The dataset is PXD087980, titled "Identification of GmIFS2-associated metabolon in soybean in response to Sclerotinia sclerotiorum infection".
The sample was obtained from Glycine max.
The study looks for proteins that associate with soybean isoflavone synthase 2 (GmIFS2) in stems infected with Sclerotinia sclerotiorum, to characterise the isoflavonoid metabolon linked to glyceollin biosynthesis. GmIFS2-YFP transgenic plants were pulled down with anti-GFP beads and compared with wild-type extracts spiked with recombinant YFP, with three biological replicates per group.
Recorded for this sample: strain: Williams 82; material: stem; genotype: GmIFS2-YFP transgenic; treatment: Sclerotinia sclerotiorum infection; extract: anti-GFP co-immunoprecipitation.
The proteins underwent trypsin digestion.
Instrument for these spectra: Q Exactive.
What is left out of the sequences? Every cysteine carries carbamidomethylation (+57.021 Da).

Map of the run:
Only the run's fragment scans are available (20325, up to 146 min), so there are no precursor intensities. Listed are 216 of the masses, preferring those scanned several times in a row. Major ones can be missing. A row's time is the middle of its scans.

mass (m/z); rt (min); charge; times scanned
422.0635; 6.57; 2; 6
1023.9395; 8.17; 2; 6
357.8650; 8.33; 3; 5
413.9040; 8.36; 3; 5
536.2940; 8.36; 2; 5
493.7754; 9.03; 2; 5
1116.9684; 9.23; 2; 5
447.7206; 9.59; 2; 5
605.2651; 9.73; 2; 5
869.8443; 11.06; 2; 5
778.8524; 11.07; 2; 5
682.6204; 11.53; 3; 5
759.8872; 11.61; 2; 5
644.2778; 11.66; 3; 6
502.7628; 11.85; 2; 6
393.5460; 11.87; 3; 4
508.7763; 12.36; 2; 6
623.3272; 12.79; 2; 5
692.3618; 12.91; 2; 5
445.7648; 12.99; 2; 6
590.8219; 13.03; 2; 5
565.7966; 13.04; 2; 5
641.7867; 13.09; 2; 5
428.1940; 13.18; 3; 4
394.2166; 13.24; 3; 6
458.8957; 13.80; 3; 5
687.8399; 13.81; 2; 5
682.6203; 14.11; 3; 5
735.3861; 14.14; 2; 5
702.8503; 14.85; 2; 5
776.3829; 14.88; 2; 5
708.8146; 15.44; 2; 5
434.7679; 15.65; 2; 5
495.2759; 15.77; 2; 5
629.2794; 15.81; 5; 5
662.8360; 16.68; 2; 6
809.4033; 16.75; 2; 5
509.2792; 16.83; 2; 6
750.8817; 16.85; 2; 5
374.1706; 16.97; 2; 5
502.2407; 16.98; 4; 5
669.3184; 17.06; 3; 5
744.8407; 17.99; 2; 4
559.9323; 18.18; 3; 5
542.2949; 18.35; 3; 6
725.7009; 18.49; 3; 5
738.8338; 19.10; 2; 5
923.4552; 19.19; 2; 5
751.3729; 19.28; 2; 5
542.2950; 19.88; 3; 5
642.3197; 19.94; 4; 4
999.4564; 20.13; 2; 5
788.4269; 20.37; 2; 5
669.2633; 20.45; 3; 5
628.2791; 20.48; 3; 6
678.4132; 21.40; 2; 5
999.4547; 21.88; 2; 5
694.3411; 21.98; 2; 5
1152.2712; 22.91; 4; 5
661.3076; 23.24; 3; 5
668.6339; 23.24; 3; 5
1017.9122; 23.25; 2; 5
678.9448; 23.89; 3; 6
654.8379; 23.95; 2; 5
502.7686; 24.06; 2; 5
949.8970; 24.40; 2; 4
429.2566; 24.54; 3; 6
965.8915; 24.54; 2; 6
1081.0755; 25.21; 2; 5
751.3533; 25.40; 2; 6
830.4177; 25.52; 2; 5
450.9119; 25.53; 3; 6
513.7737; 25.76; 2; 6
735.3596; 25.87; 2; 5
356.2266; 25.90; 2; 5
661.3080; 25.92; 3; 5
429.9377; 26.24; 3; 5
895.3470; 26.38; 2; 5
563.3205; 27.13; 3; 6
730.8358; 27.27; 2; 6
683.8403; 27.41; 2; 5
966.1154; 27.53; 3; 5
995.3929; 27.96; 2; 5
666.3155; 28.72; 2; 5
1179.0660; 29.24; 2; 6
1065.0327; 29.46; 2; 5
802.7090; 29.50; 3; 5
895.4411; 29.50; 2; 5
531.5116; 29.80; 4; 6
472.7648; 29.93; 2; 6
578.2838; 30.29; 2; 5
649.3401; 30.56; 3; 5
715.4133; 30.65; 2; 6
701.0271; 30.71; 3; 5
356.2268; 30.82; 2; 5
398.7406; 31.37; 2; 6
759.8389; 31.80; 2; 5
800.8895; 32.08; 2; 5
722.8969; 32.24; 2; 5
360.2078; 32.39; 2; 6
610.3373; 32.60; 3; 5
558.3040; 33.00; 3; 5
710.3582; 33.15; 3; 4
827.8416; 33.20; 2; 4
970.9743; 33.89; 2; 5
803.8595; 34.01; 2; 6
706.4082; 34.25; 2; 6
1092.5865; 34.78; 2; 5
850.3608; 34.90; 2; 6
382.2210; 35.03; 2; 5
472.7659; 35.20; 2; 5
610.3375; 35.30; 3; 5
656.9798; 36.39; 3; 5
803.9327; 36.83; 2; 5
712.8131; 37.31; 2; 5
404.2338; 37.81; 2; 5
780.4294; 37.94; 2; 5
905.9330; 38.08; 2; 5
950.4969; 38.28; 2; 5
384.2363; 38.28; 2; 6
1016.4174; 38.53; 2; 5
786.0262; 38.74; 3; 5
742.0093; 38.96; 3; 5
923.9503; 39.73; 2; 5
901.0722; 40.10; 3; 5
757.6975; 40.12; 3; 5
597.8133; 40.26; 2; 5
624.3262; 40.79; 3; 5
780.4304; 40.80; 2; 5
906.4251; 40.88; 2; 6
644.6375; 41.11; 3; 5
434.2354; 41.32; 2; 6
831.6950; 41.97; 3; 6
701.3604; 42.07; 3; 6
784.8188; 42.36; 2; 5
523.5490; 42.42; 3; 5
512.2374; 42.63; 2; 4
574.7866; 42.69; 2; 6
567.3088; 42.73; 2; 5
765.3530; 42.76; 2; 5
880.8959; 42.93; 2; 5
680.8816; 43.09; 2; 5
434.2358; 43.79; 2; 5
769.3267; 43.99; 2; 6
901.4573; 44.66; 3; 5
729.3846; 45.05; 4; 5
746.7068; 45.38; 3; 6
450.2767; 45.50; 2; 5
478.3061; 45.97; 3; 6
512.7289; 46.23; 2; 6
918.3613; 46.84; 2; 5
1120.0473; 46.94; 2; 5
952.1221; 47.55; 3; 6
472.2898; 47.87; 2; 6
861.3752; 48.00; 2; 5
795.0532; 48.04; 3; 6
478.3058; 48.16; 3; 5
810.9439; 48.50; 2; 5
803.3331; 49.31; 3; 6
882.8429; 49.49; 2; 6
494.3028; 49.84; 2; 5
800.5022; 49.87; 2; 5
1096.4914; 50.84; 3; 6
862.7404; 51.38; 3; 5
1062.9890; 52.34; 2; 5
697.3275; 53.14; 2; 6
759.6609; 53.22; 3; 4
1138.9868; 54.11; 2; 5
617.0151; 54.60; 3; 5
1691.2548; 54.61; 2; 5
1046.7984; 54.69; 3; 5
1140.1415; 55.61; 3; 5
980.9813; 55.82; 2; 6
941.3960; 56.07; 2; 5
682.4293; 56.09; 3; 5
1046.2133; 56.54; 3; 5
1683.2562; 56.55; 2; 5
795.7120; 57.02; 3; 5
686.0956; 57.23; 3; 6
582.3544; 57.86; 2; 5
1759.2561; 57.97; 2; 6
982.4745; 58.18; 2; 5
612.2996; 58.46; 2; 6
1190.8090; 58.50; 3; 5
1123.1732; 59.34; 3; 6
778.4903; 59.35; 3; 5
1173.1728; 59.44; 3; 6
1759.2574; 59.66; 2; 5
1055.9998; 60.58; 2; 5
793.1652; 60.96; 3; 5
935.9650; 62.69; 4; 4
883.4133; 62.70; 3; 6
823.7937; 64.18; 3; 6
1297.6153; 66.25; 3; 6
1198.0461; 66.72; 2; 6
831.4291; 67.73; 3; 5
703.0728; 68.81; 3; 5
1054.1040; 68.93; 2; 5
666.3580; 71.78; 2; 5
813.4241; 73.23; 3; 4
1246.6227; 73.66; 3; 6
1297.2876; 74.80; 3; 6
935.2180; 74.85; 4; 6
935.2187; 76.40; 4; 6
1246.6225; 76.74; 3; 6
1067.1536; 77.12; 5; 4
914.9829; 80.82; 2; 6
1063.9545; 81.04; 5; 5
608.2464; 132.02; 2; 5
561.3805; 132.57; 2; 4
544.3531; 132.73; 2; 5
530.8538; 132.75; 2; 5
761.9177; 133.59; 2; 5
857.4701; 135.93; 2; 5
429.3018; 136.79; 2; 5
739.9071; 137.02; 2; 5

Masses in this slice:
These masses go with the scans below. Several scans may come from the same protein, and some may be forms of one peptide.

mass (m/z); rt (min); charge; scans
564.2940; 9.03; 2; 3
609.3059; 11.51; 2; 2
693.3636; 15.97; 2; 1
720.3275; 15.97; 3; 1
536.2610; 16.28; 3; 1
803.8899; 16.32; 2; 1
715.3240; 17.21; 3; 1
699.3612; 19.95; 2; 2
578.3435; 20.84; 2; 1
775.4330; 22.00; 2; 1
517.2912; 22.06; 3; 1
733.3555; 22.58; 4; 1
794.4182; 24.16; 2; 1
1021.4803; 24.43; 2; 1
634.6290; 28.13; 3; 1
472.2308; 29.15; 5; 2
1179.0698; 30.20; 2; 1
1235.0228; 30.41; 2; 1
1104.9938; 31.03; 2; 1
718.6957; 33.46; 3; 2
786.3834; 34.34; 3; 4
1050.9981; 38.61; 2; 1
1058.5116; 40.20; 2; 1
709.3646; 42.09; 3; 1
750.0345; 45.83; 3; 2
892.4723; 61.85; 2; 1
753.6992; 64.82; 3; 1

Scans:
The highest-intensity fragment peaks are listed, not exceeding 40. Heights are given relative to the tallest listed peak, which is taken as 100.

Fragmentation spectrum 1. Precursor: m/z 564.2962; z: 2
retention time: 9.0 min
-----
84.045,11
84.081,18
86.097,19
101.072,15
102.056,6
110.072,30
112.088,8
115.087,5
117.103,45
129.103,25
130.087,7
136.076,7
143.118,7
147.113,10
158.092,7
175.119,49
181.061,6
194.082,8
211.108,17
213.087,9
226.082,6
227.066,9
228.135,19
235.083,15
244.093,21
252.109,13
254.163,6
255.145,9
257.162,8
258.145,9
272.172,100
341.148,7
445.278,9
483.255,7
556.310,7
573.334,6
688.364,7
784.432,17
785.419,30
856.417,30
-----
Explained peaks: y1 = 147.113, y4 = 445.278, y5 = 573.334, y6 = 688.364, y7 = 785.419, b2 = 228.135, y1-H2O = 129.103, y1-NH3 = 130.087, y2-H2O = 257.162, y2-NH3 = 258.145, y5-NH3 = 556.310, b2-NH3 = 211.108, internal QDP = 341.148, Q-NH3 immonium = 84.045, K-NH3 immonium = 84.081, L/I immonium = 86.097, Q immonium = 101.072
Interpretation: VQDPDQGLQK
Conf.: high, 90%
Protein: 26S proteasome non-ATPase regulatory subunit 2 homolog (LOC100799779, I1KEY6)

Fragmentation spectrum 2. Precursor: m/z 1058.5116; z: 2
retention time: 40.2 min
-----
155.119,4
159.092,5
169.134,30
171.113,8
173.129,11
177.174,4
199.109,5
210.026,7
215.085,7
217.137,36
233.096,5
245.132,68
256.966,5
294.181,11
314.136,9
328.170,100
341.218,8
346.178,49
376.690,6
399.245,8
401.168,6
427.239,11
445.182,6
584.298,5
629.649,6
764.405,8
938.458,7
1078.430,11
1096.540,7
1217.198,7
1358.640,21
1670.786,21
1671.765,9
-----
Explained peaks: y2 = 294.181, y6 = 764.405, y8 = 938.458, y10 = 1096.540, y16 = 1670.786, b2 = 245.132, b3 = 346.178, b3-H2O = 328.170, b4-H2O = 427.239, a2 = 217.137, internal PT-CO = 171.113, internal PT = 199.109, internal MT-H2O = 215.085, internal MT = 233.096, internal PTD = 314.136, internal PTDS = 401.168, internal SGNW = 445.182, W immonium = 159.092
Interpretation: LMTVPTDSSSSASSGNWLFK as its M+1 isotope
Conf.: high, 90%
Protein: a variant or close relative of 26S proteasome non-ATPase regulatory subunit 2 homolog (LOC100799779, I1KEY6)

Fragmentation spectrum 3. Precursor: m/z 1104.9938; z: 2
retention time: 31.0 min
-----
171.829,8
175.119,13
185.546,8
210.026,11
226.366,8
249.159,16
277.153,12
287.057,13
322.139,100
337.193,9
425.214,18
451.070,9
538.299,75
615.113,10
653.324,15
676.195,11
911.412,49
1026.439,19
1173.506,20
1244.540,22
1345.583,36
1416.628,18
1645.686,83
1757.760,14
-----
Explained peaks: y1 = 175.119, y3 = 425.214, y4 = 538.299, y5 = 653.324, y7 = 911.412, y8 = 1026.439, y9 = 1173.506, y10 = 1244.540, y11 = 1345.583, y12 = 1416.628, y15 = 1645.686, b3 = 322.139, internal YL-CO = 249.159, internal YL = 277.153
Interpretation: SAYLQGGDATAFDEEDLYSR as its M+1 isotope
Conf.: very high, 99%
Protein: 26S proteasome regulatory subunit 6B homolog (LOC100820353, I1LLZ2)

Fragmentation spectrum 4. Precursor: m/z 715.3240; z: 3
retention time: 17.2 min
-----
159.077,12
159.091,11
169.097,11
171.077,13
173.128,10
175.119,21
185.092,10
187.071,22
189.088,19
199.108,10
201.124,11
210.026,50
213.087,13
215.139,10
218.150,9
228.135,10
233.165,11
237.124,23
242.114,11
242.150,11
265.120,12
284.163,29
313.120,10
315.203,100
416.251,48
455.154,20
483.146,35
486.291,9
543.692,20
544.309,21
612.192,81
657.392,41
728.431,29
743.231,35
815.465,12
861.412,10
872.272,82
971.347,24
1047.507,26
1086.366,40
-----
Explained peaks: y2 = 218.150, y3 = 315.203, y4 = 416.251, y5 = 544.309, y6 = 657.392, y7 = 728.431, y8 = 815.465, b4 = 483.146, b5 = 612.192, b6 = 743.231, b7 = 872.272, b8 = 971.347, b9 = 1086.366, b9++ = 543.692, y2-NH3 = 201.124, a4 = 455.154, internal SA = 159.077, internal PA = 169.097, internal TS-H2O = 171.077, internal DA = 187.071, internal TS = 189.088, internal TP = 199.108, internal IQ = 242.150
Interpretation: DDDHEMEVDAATSAIQTPAK
Conf.: very high, 99%
Protein: PCI domain-containing protein (LOC100814379, I1K7H0)

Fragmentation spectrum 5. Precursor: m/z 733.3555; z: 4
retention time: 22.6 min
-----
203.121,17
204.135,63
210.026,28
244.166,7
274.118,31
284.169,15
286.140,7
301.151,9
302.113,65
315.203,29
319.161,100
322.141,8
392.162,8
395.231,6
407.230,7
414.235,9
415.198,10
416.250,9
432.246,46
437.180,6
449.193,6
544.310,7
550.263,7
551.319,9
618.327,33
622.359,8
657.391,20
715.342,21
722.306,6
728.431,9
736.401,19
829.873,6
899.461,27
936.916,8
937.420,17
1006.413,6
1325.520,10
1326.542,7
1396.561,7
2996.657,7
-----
Explained peaks: y3 = 315.203, y4 = 416.250, y5 = 544.310, y6 = 657.391, y7 = 728.431, b14++ = 829.873, b16++ = 936.916, a3 = 244.166, b16++ 13C = 937.420
Interpretation: LSAYLPKEDDHEMEVDAATSAIQTPAK
Conf.: high, 90%
Protein: a variant or close relative of PCI domain-containing protein (LOC100814379, I1K7H0)

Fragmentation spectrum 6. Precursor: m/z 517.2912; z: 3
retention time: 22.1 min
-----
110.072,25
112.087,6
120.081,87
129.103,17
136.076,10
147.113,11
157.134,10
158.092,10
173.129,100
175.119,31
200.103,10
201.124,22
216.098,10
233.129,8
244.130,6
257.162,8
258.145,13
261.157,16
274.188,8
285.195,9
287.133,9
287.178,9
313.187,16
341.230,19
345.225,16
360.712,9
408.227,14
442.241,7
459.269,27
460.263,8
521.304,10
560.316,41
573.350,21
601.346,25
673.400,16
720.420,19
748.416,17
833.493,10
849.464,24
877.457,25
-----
Explained peaks: y1 = 175.119, y2 = 274.188, y3 = 345.225, y4 = 459.269, y5 = 560.316, y6 = 673.400, b3 = 341.230, b5 = 601.346, b6 = 748.416, b7 = 877.457, y1-NH3 = 158.092, y2-NH3 = 257.162, y4-NH3 = 442.241, a2 = 157.134, a5 = 573.350, a6 = 720.420, a7 = 849.464, internal TN = 216.098, internal TNA = 287.133, R-NH3 immonium = 112.087, F immonium = 120.081, Y immonium = 136.076
Interpretation: ALRPYFELTNAVR
Conf.: very high, 99%
Protein: PCI domain-containing protein (LOC100814379, I1K7H0)

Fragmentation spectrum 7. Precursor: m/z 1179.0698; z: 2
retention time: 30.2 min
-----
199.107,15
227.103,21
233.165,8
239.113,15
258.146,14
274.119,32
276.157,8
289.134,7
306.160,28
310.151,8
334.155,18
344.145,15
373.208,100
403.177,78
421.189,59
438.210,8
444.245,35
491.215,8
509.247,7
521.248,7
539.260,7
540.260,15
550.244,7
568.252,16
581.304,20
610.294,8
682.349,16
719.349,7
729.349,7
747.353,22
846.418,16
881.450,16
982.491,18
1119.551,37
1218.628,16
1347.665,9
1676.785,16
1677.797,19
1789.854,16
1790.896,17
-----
Explained peaks: y2 = 276.157, y3 = 373.208, y4 = 444.245, y5 = 581.304, y6 = 682.349, y8 = 881.450, y9 = 982.491, y10 = 1119.551, y11 = 1218.628, y12 = 1347.665, y15 = 1676.785, y16 = 1789.854, b3 = 421.189, b4 = 568.252, y2-H2O = 258.146, b3-H2O = 403.177, b4-H2O = 550.244, a4 = 540.260, internal PE-CO = 199.107, internal PE = 227.103, internal HT = 239.113, internal SW = 274.119, internal WF-CO = 306.160, internal HTA = 310.151, internal WF = 334.155, internal IDD = 344.145, internal HTAQ = 438.210, internal FIDD = 491.215, y15 13C = 1677.797
Interpretation: FSWFIDDVEVHTAQTHAPEK
Conf.: very high, 99%

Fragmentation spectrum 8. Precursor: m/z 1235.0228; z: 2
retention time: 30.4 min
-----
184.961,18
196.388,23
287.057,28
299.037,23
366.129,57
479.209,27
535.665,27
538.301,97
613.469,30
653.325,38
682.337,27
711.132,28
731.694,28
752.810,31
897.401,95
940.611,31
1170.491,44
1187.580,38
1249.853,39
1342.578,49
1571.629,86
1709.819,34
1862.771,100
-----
Explained peaks: y4 = 538.301, y5 = 653.325, y7 = 897.401, y10 = 1170.491, y12 = 1342.578, y15 = 1571.629, y18 = 1862.771, b3 = 366.129, b4 = 479.209
Interpretation: SDYLQGSFGGDATASDEDDLYSR
Conf.: high, 90%
Protein: a variant or close relative of 26S proteasome regulatory subunit 6B homolog (LOC100820353, I1LLZ2)

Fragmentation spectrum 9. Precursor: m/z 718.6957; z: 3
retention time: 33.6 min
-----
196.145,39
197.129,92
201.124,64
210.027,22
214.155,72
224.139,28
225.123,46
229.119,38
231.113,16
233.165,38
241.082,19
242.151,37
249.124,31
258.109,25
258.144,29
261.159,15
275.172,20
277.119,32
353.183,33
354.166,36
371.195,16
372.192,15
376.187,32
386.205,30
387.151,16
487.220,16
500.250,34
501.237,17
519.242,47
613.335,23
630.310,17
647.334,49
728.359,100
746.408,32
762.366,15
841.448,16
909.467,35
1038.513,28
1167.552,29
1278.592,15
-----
Explained peaks: y2 = 275.172, y4 = 519.242, y5 = 647.334, y6 = 746.408, y7 = 909.467, y8 = 1038.513, y9 = 1167.552, y12++ = 762.366, b2 = 242.151, b3 = 371.195, y2-NH3 = 258.144, y3-H2O = 386.205, y5-NH3 = 630.310, y10-NH3 = 1278.592, b2-H2O = 224.139, b2-NH3 = 225.123, b3-H2O = 353.183, b3-NH3 = 354.166, b4-H2O = 500.250, b4-NH3 = 501.237, b5-H2O = 613.335, b6-H2O = 728.359, b7-H2O = 841.448, a2 = 214.155, internal ID-CO = 201.124, internal ID = 229.119, internal FI-CO = 233.165, internal EF-CO = 249.124, internal QE = 258.109, internal FI = 261.159, internal EF = 277.119, internal FID = 376.187, internal QEE = 387.151
Interpretation: QLEFIDIQEEYVKDEQK
Conf.: very high, 99%
Protein: a variant or close relative of 26S proteasome regulatory subunit 6B homolog (LOC100820353, I1LLZ2)

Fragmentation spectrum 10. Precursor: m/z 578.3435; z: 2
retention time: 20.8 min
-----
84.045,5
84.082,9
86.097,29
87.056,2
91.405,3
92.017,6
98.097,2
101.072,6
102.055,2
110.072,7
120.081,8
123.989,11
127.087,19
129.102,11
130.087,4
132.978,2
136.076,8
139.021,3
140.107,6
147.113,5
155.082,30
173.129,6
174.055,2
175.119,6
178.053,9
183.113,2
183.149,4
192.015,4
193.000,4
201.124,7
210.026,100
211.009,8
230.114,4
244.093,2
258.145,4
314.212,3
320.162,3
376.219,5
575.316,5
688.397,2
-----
Explained peaks: y1 = 147.113, y3 = 376.219, y5 = 575.316, y6 = 688.397, b2 = 155.082, y1-H2O = 129.102, y1-NH3 = 130.087, y2-NH3 = 258.145, a2 = 127.087, Q-NH3 immonium = 84.045, K-NH3 immonium = 84.082, L/I immonium = 86.097, Q immonium = 101.072
Interpretation: GPLSLLAQTQK
Conf.: very high, 99%
Protein: Peptidase A1 domain-containing protein (LOC100819698, C6TC36)

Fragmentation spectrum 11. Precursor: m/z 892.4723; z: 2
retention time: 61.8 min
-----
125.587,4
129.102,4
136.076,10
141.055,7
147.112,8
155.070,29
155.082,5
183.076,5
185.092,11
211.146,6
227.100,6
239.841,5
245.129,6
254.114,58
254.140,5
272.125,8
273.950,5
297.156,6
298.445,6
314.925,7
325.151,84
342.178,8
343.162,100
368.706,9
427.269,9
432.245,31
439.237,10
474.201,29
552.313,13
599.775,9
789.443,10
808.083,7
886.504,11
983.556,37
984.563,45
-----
Explained peaks: y1 = 147.112, y4 = 432.245, y7 = 789.443, y8 = 886.504, y9 = 983.556, b2 = 185.092, b3 = 272.125, b4 = 343.162, b5 = 474.201, y1-H2O = 129.102, b3-H2O = 254.114, b4-H2O = 325.151, internal PF = 245.129, internal PPF = 342.178, internal PPPF = 439.237, y9 13C = 984.563
Interpretation: (+42.01)-AASAMVLDPPPFLPSTK
Conf.: very high, 99%
Protein: 26S proteasome regulatory subunit 6B homolog (LOC100820353, I1LLZ2)

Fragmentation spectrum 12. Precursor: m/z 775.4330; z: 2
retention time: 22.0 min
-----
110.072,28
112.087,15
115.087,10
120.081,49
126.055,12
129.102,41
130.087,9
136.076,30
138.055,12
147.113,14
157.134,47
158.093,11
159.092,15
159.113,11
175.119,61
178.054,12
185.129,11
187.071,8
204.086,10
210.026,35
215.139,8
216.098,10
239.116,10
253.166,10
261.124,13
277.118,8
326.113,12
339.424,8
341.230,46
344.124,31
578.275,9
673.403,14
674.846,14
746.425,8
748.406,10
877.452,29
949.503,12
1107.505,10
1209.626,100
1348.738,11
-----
The same neutral mass as scan 6, at another charge and at about the same time. Shared peaks include scan 6's b3, b6, b7, y1 and y6.
Explained peaks: y1 = 175.119, y6 = 673.403, y8 = 949.503, y10 = 1209.626, b2 = 185.129, b3 = 341.230, b6 = 748.406, b7 = 877.452, y1-NH3 = 158.093, y11-NH3++ = 674.846, a2 = 157.134, internal LT = 215.139, internal TN = 216.098, internal PY = 261.124, internal FE = 277.118, R-NH3 immonium = 112.087, F immonium = 120.081, Y immonium = 136.076
Interpretation: ALRPYFELTNAVR
Conf.: very high, 99%
Protein: PCI domain-containing protein (LOC100814379, I1K7H0)

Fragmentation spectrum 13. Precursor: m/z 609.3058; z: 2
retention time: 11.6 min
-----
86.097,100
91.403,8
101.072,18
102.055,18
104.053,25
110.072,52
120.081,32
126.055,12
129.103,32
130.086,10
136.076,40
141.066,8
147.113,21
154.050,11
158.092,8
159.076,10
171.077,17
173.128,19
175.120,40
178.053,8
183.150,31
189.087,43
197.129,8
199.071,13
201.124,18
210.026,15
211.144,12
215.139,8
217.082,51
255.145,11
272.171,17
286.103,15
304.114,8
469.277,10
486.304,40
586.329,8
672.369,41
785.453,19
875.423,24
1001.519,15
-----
Explained peaks: y1 = 175.120, y4 = 486.304, y6 = 672.369, y7 = 785.453, y9 = 1001.519, b2 = 217.082, b3 = 304.114, y1-NH3 = 158.092, y4-NH3 = 469.277, b2-H2O = 199.071, b3-H2O = 286.103, a2 = 189.087, internal PL-CO = 183.150, internal LT-H2O = 197.129, internal PL = 211.144, internal LT = 215.139, L/I immonium = 86.097, E immonium = 102.055
Interpretation: SESELGEPLTR
Conf.: very high, 99%
Protein: 26S proteasome non-ATPase regulatory subunit 2 homolog (LOC100799779, I1KEY6)

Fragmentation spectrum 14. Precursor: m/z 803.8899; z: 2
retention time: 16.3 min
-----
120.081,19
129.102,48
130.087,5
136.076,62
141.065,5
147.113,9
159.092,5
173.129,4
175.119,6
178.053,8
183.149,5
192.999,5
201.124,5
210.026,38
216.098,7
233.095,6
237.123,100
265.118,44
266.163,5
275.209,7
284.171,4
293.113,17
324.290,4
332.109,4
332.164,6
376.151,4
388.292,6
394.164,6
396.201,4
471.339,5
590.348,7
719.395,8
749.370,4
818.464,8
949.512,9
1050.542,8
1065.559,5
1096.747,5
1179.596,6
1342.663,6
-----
Explained peaks: y1 = 147.113, y2 = 275.209, y3 = 388.292, y5 = 590.348, y6 = 719.395, y7 = 818.464, y8 = 949.512, y9 = 1050.542, y10 = 1179.596, y11 = 1342.663, b2 = 265.118, y1-H2O = 129.102, y1-NH3 = 130.087, a2 = 237.123, internal TM = 233.095, internal YE = 293.113, internal ESD = 332.109, internal TMV = 332.164, internal YET-H2O = 376.151, internal YET = 394.164, Y immonium = 136.076
Interpretation: TYYETMVESDLKK
Conf.: very high, 99%
Protein: 26S proteasome non-ATPase regulatory subunit 2 homolog (LOC100799779, I1KEY6)

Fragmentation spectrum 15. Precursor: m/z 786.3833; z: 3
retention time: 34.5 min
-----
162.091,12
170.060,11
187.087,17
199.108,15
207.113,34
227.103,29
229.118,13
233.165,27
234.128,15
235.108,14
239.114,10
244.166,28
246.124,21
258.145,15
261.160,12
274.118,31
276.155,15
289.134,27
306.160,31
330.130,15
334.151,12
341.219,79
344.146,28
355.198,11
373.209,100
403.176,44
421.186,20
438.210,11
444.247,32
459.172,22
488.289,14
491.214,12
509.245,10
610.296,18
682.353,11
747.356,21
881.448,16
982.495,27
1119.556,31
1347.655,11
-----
The same neutral mass as scan 7, in a different charge state, but 4 min later. The peaks in common include scan 7's y2, y3, y4, y6, y8, y9, y10 and y12.
Explained peaks: y2 = 276.155, y3 = 373.209, y4 = 444.247, y6 = 682.353, y8 = 881.448, y9 = 982.495, y10 = 1119.556, y12 = 1347.655, b2 = 235.108, b3 = 421.186, y2-H2O = 258.145, y3-H2O = 355.198, b3-H2O = 403.176, a2 = 207.113, internal PE-CO = 199.108, internal PE = 227.103, internal ID = 229.118, internal FI-CO = 233.165, internal HT = 239.114, internal SW-CO = 246.124, internal FI = 261.160, internal SW = 274.118, internal DDV = 330.130, internal IDD = 344.146, internal HTAQ = 438.210, internal DDVE = 459.172, internal FIDD = 491.214
Interpretation: FSWFIDDVEVHTAQTHAPEK
Conf.: very high, 99%

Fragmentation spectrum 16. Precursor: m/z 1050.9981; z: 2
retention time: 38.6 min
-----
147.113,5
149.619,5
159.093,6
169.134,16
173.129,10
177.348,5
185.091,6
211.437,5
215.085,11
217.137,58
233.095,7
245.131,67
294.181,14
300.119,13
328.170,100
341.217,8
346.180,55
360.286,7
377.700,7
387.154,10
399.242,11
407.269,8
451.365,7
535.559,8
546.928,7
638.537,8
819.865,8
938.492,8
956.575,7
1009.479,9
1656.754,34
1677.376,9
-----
Explained peaks: y1 = 147.113, y2 = 294.181, y3 = 407.269, y16 = 1656.754, b2 = 245.131, b3 = 346.180, b3-H2O = 328.170, a2 = 217.137, internal PS = 185.091, internal MT-H2O = 215.085, internal MT = 233.095, internal PSD = 300.119, internal PSDS = 387.154, W immonium = 159.093
Interpretation: LMTVPSDSSSSASSGNWLFK
Conf.: high, 90%
Protein: 26S proteasome non-ATPase regulatory subunit 2 homolog (LOC100799779, I1KEY6)

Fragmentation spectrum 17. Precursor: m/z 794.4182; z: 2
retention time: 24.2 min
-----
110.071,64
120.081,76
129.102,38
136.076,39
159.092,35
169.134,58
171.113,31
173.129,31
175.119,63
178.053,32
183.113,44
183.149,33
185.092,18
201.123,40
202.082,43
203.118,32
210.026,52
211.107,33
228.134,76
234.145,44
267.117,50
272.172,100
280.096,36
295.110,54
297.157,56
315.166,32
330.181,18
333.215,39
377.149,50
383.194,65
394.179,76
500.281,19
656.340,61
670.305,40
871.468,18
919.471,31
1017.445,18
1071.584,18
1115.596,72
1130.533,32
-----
Explained peaks: y2 = 234.145, y3 = 333.215, y9 = 919.471, y11 = 1115.596, b2 = 228.134, b3 = 315.166, y1-H2O = 129.102, b2-NH3 = 211.107, b3-H2O = 297.157, internal PVAD = 383.194
Interpretation: LNSASPVADAESIVSK
Conf.: high, 90%
Protein: PCI domain-containing protein (LOC100814379, I1K7H0)

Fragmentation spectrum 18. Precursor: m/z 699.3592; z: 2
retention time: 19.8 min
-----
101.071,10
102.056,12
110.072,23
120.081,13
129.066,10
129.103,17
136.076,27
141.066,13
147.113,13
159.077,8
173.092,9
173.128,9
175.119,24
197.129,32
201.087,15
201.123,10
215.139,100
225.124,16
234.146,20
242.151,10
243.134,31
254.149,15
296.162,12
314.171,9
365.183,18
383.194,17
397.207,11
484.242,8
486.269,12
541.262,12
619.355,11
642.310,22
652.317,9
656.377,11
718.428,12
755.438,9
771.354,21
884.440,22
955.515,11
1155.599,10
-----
Explained peaks: y1 = 147.113, y2 = 234.146, y3 = 397.207, y4 = 484.242, y5 = 541.262, y6 = 642.310, y7 = 771.354, y8 = 884.440, y11 = 1155.599, b2 = 243.134, b3 = 314.171, y1-H2O = 129.103, b2-H2O = 225.124, b3-H2O = 296.162, b4-H2O = 383.194, a1 = 102.056, a2 = 215.139, internal AS-H2O = 141.066, internal AS = 159.077, internal SL-CO = 173.128, internal SL = 201.123, Y immonium = 136.076
Interpretation: EIASLIETGSYSK
Conf.: low, 55%
Also possible: EIASIIETGSYSK [very low, 30%]
The sequence fits with Ile and with Leu.
Protein: PCI domain-containing protein (LOC100814379, I1K7H0)

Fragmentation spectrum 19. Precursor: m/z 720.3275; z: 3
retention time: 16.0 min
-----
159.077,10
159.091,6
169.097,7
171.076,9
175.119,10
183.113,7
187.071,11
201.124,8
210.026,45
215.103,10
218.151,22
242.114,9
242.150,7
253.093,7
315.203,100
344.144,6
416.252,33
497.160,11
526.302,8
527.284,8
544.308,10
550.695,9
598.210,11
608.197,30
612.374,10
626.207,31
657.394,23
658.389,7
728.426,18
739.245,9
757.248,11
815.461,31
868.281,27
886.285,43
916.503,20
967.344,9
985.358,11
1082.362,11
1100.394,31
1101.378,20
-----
Explained peaks: y2 = 218.151, y3 = 315.203, y4 = 416.252, y5 = 544.308, y6 = 657.394, y7 = 728.426, y8 = 815.461, y9 = 916.503, b4 = 497.160, b5 = 626.207, b6 = 757.248, b7 = 886.285, b8 = 985.358, b9 = 1100.394, b9++ = 550.695, y2-NH3 = 201.124, y5-H2O = 526.302, y5-NH3 = 527.284, b5-H2O = 608.197, b6-H2O = 739.245, b7-H2O = 868.281, b8-H2O = 967.344, b9-H2O = 1082.362, a5 = 598.210, internal SA = 159.077, internal PA = 169.097, internal DA = 187.071, internal VD = 215.103, internal IQ = 242.150, internal DH = 253.093, internal EVD = 344.144
Interpretation: EDDHEMEVDAATSAIQTPAK as its M+1 isotope
Conf.: very high, 99%
Protein: a variant or close relative of PCI domain-containing protein (LOC100814379, I1K7H0)

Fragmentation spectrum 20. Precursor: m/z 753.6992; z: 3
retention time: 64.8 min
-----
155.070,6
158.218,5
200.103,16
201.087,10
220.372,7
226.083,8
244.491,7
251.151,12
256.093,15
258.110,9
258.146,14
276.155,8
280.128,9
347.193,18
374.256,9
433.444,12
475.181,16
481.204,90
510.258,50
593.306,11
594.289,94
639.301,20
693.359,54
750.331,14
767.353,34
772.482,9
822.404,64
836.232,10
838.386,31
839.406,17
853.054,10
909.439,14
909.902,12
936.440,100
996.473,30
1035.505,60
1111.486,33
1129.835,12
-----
Explained peaks: y2 = 276.155, y3 = 347.193, y4 = 510.258, y5 = 639.301, y6 = 767.353, y7 = 838.386, y8 = 909.439, y9 = 996.473, y10 = 1111.486, b4 = 481.204, b5 = 594.289, b6 = 693.359, b7 = 822.404, b8 = 936.440, b9 = 1035.505, y2-H2O = 258.146, y6-NH3 = 750.331, internal AQ = 200.103, internal AE = 201.087, internal LH = 251.151, internal QE = 258.110
Interpretation: DDLHLVENVLDSAAQEYAEK
Conf.: very high, 99%
Protein: V-type proton ATPase subunit E (LOC111064655, I1K6C1)

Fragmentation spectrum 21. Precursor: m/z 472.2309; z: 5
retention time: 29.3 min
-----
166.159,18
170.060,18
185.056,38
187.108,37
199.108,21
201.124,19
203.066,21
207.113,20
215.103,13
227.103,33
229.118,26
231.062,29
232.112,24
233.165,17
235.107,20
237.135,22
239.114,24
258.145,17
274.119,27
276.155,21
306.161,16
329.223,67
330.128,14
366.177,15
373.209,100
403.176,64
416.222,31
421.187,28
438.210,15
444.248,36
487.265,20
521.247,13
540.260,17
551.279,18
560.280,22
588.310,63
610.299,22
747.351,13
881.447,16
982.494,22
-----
The same neutral mass as scan 7, in a different charge state. The peaks in common include that scan's b3, y2, y3, y4, y8 and y9.
Explained peaks: y2 = 276.155, y3 = 373.209, y3++ = 187.108, y4 = 444.248, y8 = 881.447, y9 = 982.494, y10++ = 560.280, b2 = 235.107, b3 = 421.187, y2-H2O = 258.145, y10-H2O++ = 551.279, b3-H2O = 403.176, a2 = 207.113, internal DDV = 330.128, internal EVH = 366.177, internal HTAQ = 438.210
Interpretation: FSWFIDDVEVHTAQTHAPEK
Conf.: high, 90%

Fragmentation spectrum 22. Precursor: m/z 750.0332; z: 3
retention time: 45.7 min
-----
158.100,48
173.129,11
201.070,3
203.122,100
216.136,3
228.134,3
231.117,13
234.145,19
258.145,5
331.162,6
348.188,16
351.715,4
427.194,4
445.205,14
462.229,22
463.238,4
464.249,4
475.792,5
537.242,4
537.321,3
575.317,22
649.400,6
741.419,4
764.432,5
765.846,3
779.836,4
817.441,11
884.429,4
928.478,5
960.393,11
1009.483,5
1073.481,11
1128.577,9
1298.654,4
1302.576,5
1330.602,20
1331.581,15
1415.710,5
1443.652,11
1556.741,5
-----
Explained peaks: y2 = 234.145, y3 = 348.188, y4 = 462.229, y5 = 575.317, y7 = 817.441, y17++ = 1009.483, b2 = 231.117, y2-H2O = 216.136, y3-NH3 = 331.162, y4-NH3 = 445.205, y8-NH3 = 928.478, y8-H2O++ = 464.249, a2 = 203.122, internal IN = 228.134
Interpretation: MVSDDEDRELLQEIINNSK
Conf.: high, 90%
Protein: a variant or close relative of 26S proteasome non-ATPase regulatory subunit 2 homolog (LOC100799779, I1KEY6)

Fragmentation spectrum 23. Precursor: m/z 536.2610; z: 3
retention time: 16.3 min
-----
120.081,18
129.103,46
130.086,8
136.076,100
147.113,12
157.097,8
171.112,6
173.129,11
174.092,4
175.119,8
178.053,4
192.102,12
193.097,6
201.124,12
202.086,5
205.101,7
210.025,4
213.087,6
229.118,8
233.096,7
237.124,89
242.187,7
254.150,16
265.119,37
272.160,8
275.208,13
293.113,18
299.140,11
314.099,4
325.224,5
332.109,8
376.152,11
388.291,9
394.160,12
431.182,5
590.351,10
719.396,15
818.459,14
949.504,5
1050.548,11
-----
Same neutral mass as scan 14, at another charge and at about the same time. Shared peaks include that scan's y1, y2, y3, y5, y6, y7, y8 and y9.
Explained peaks: y1 = 147.113, y2 = 275.208, y3 = 388.291, y5 = 590.351, y6 = 719.396, y7 = 818.459, y8 = 949.504, y9 = 1050.548, b2 = 265.119, y1-H2O = 129.103, y1-NH3 = 130.086, a2 = 237.124, internal VE-CO = 201.124, internal TM-CO = 205.101, internal VE = 229.118, internal TM = 233.096, internal LK = 242.187, internal YE = 293.113, internal ESD-H2O = 314.099, internal ESD = 332.109, internal YET-H2O = 376.152, internal YET = 394.160, Y immonium = 136.076
Interpretation: TYYETMVESDLKK
Conf.: very high, 98%
Protein: 26S proteasome non-ATPase regulatory subunit 2 homolog (LOC100799779, I1KEY6)

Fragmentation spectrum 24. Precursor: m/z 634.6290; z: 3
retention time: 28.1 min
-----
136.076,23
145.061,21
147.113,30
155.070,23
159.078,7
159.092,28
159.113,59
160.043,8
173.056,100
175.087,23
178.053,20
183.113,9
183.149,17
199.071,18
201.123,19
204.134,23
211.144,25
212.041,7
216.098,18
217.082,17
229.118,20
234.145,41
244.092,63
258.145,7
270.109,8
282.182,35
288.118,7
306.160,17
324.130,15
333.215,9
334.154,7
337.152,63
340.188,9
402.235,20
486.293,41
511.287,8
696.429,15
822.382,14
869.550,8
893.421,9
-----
Explained peaks: y1 = 147.113, y2 = 234.145, y3 = 333.215, y7 = 822.382, y8 = 893.421, b2 = 173.056, b3 = 244.092, a2 = 145.061, a3 = 216.098, internal DAT-H2O = 270.109, internal DAT = 288.118, internal DHA = 324.130, W immonium = 159.092
Interpretation: DGAIDATLDHAN(+0.98)GWMVSK
Conf.: high, 85%
Protein: PCI domain-containing protein (LOC100814379, I1K7H0)

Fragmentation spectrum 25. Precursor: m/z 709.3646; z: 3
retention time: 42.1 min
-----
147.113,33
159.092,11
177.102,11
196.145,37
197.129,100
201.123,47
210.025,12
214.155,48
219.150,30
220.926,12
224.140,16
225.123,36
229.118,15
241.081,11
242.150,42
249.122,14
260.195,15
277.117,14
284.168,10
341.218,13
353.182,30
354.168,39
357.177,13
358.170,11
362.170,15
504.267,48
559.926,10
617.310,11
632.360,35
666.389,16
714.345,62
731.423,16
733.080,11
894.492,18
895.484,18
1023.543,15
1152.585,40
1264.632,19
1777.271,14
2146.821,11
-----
Explained peaks: y1 = 147.113, y2 = 260.195, y4 = 504.267, y5 = 632.360, y6 = 731.423, y7 = 894.492, y8 = 1023.543, y9 = 1152.585, b2 = 242.150, b2-H2O = 224.140, b2-NH3 = 225.123, b3-H2O = 353.182, b3-NH3 = 354.168, b6-H2O = 714.345, a2 = 214.155, internal DI-CO = 201.123, internal DI = 229.118, internal EF-CO = 249.122, internal EF = 277.117, internal DIQ = 357.177, internal FVD = 362.170
Interpretation: QLEFVDIQEEYVKDELK as its M+1 isotope
Conf.: very high, 99%
Protein: 26S proteasome regulatory subunit 6B homolog (LOC100820353, I1LLZ2)

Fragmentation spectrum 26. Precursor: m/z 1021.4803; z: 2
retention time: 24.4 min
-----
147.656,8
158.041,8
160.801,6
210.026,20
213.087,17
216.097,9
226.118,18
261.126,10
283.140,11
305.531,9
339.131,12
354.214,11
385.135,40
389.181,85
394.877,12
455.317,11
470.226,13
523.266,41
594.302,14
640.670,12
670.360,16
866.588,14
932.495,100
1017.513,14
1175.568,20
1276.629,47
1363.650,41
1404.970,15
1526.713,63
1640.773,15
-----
Explained peaks: y4 = 523.266, y5 = 594.302, y8 = 932.495, y10 = 1175.568, y11 = 1276.629, y12 = 1363.650, y13 = 1526.713, b2-H2O = 213.087, b4-H2O = 385.135, internal TN = 216.097, internal PQ = 226.118
Interpretation: ETGDIYSTNEPQLAFNSR
Conf.: high, 90%
Protein: PCI domain-containing protein (LOC100814379, I1K7H0)

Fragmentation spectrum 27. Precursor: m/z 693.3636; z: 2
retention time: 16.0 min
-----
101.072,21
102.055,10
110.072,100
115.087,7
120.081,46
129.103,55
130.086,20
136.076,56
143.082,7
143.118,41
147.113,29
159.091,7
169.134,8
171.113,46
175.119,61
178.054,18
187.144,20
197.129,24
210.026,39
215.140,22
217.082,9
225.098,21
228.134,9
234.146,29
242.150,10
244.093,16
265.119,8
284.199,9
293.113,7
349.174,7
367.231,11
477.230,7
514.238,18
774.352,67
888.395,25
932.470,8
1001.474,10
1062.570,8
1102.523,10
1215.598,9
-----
Explained peaks: y1 = 175.119, y4 = 514.238, y6 = 774.352, y7 = 888.395, y8 = 1001.474, y9 = 1102.523, y10 = 1215.598, b2 = 171.113, b3 = 284.199, b4-H2O = 367.231, a2 = 143.118, internal LT-CO = 187.144, internal LT-H2O = 197.129, internal LT = 215.140, internal HS = 225.098, internal LN = 228.134, H immonium = 110.072, Y immonium = 136.076
Interpretation: GLLTLNPYHSDR
Conf.: very high, 99%
Protein: 26S proteasome non-ATPase regulatory subunit 2 homolog (LOC100799779, I1KEY6)

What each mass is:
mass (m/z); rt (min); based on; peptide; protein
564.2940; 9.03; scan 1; VQDPDQGLQK; 26S proteasome non-ATPase regulatory subunit 2 homolog (I1KEY6)
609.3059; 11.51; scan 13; SESELGEPLTR; 26S proteasome non-ATPase regulatory subunit 2 homolog (I1KEY6)
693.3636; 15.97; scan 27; GLLTLNPYHSDR; 26S proteasome non-ATPase regulatory subunit 2 homolog (I1KEY6)
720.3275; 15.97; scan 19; EDDHEMEVDAATSAIQTPAK as its M+1 isotope; a variant or close relative of PCI domain-containing protein (I1K7H0)
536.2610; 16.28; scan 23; TYYETMVESDLKK; 26S proteasome non-ATPase regulatory subunit 2 homolog (I1KEY6)
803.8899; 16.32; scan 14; TYYETMVESDLKK; 26S proteasome non-ATPase regulatory subunit 2 homolog (I1KEY6)
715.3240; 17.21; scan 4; DDDHEMEVDAATSAIQTPAK; PCI domain-containing protein (I1K7H0)
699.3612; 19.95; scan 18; EIASLIETGSYSK (I or L uncertain); PCI domain-containing protein (I1K7H0)
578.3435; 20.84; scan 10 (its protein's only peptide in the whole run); GPLSLLAQTQK; Peptidase A1 domain-containing protein (C6TC36) (rests on one peptide)
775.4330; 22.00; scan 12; ALRPYFELTNAVR; PCI domain-containing protein (I1K7H0)
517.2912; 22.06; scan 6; ALRPYFELTNAVR; PCI domain-containing protein (I1K7H0)
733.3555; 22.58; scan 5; LSAYLPKEDDHEMEVDAATSAIQTPAK; a variant or close relative of PCI domain-containing protein (I1K7H0)
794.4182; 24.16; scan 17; LNSASPVADAESIVSK; PCI domain-containing protein (I1K7H0)
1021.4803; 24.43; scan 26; ETGDIYSTNEPQLAFNSR; PCI domain-containing protein (I1K7H0)
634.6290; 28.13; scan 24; DGAIDATLDHAN(+0.98)GWMVSK; PCI domain-containing protein (I1K7H0)
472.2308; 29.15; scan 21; FSWFIDDVEVHTAQTHAPEK; -
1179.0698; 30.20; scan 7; FSWFIDDVEVHTAQTHAPEK; -
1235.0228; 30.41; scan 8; SDYLQGSFGGDATASDEDDLYSR; a variant or close relative of 26S proteasome regulatory subunit 6B homolog (I1LLZ2)
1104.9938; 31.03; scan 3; SAYLQGGDATAFDEEDLYSR as its M+1 isotope; 26S proteasome regulatory subunit 6B homolog (I1LLZ2)
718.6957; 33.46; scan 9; QLEFIDIQEEYVKDEQK; a variant or close relative of 26S proteasome regulatory subunit 6B homolog (I1LLZ2)
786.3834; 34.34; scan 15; FSWFIDDVEVHTAQTHAPEK; -
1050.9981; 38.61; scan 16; LMTVPSDSSSSASSGNWLFK; 26S proteasome non-ATPase regulatory subunit 2 homolog (I1KEY6)
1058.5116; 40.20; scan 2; LMTVPTDSSSSASSGNWLFK as its M+1 isotope; a variant or close relative of 26S proteasome non-ATPase regulatory subunit 2 homolog (I1KEY6)
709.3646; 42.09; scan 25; QLEFVDIQEEYVKDELK as its M+1 isotope; 26S proteasome regulatory subunit 6B homolog (I1LLZ2)
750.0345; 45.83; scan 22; MVSDDEDRELLQEIINNSK; a variant or close relative of 26S proteasome non-ATPase regulatory subunit 2 homolog (I1KEY6)
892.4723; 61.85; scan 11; (+42.01)-AASAMVLDPPPFLPSTK; 26S proteasome regulatory subunit 6B homolog (I1LLZ2)
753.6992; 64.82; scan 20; DDLHLVENVLDSAAQEYAEK; V-type proton ATPase subunit E (I1K6C1)

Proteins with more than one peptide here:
- Scans 1, 2, 13, 14, 16, 22, 23 and 27: 7 peptides of 26S proteasome non-ATPase regulatory subunit 2 homolog (LOC100799779, I1KEY6) or of its close relatives.
- Scans 3, 8, 9, 11 and 25: 5 peptides of 26S proteasome regulatory subunit 6B homolog (LOC100820353, I1LLZ2) or of its close relatives.
- Scans 4, 5, 6, 12, 17, 18, 19, 24 and 26: 8 peptides of PCI domain-containing protein (LOC100814379, I1K7H0) or of its close relatives.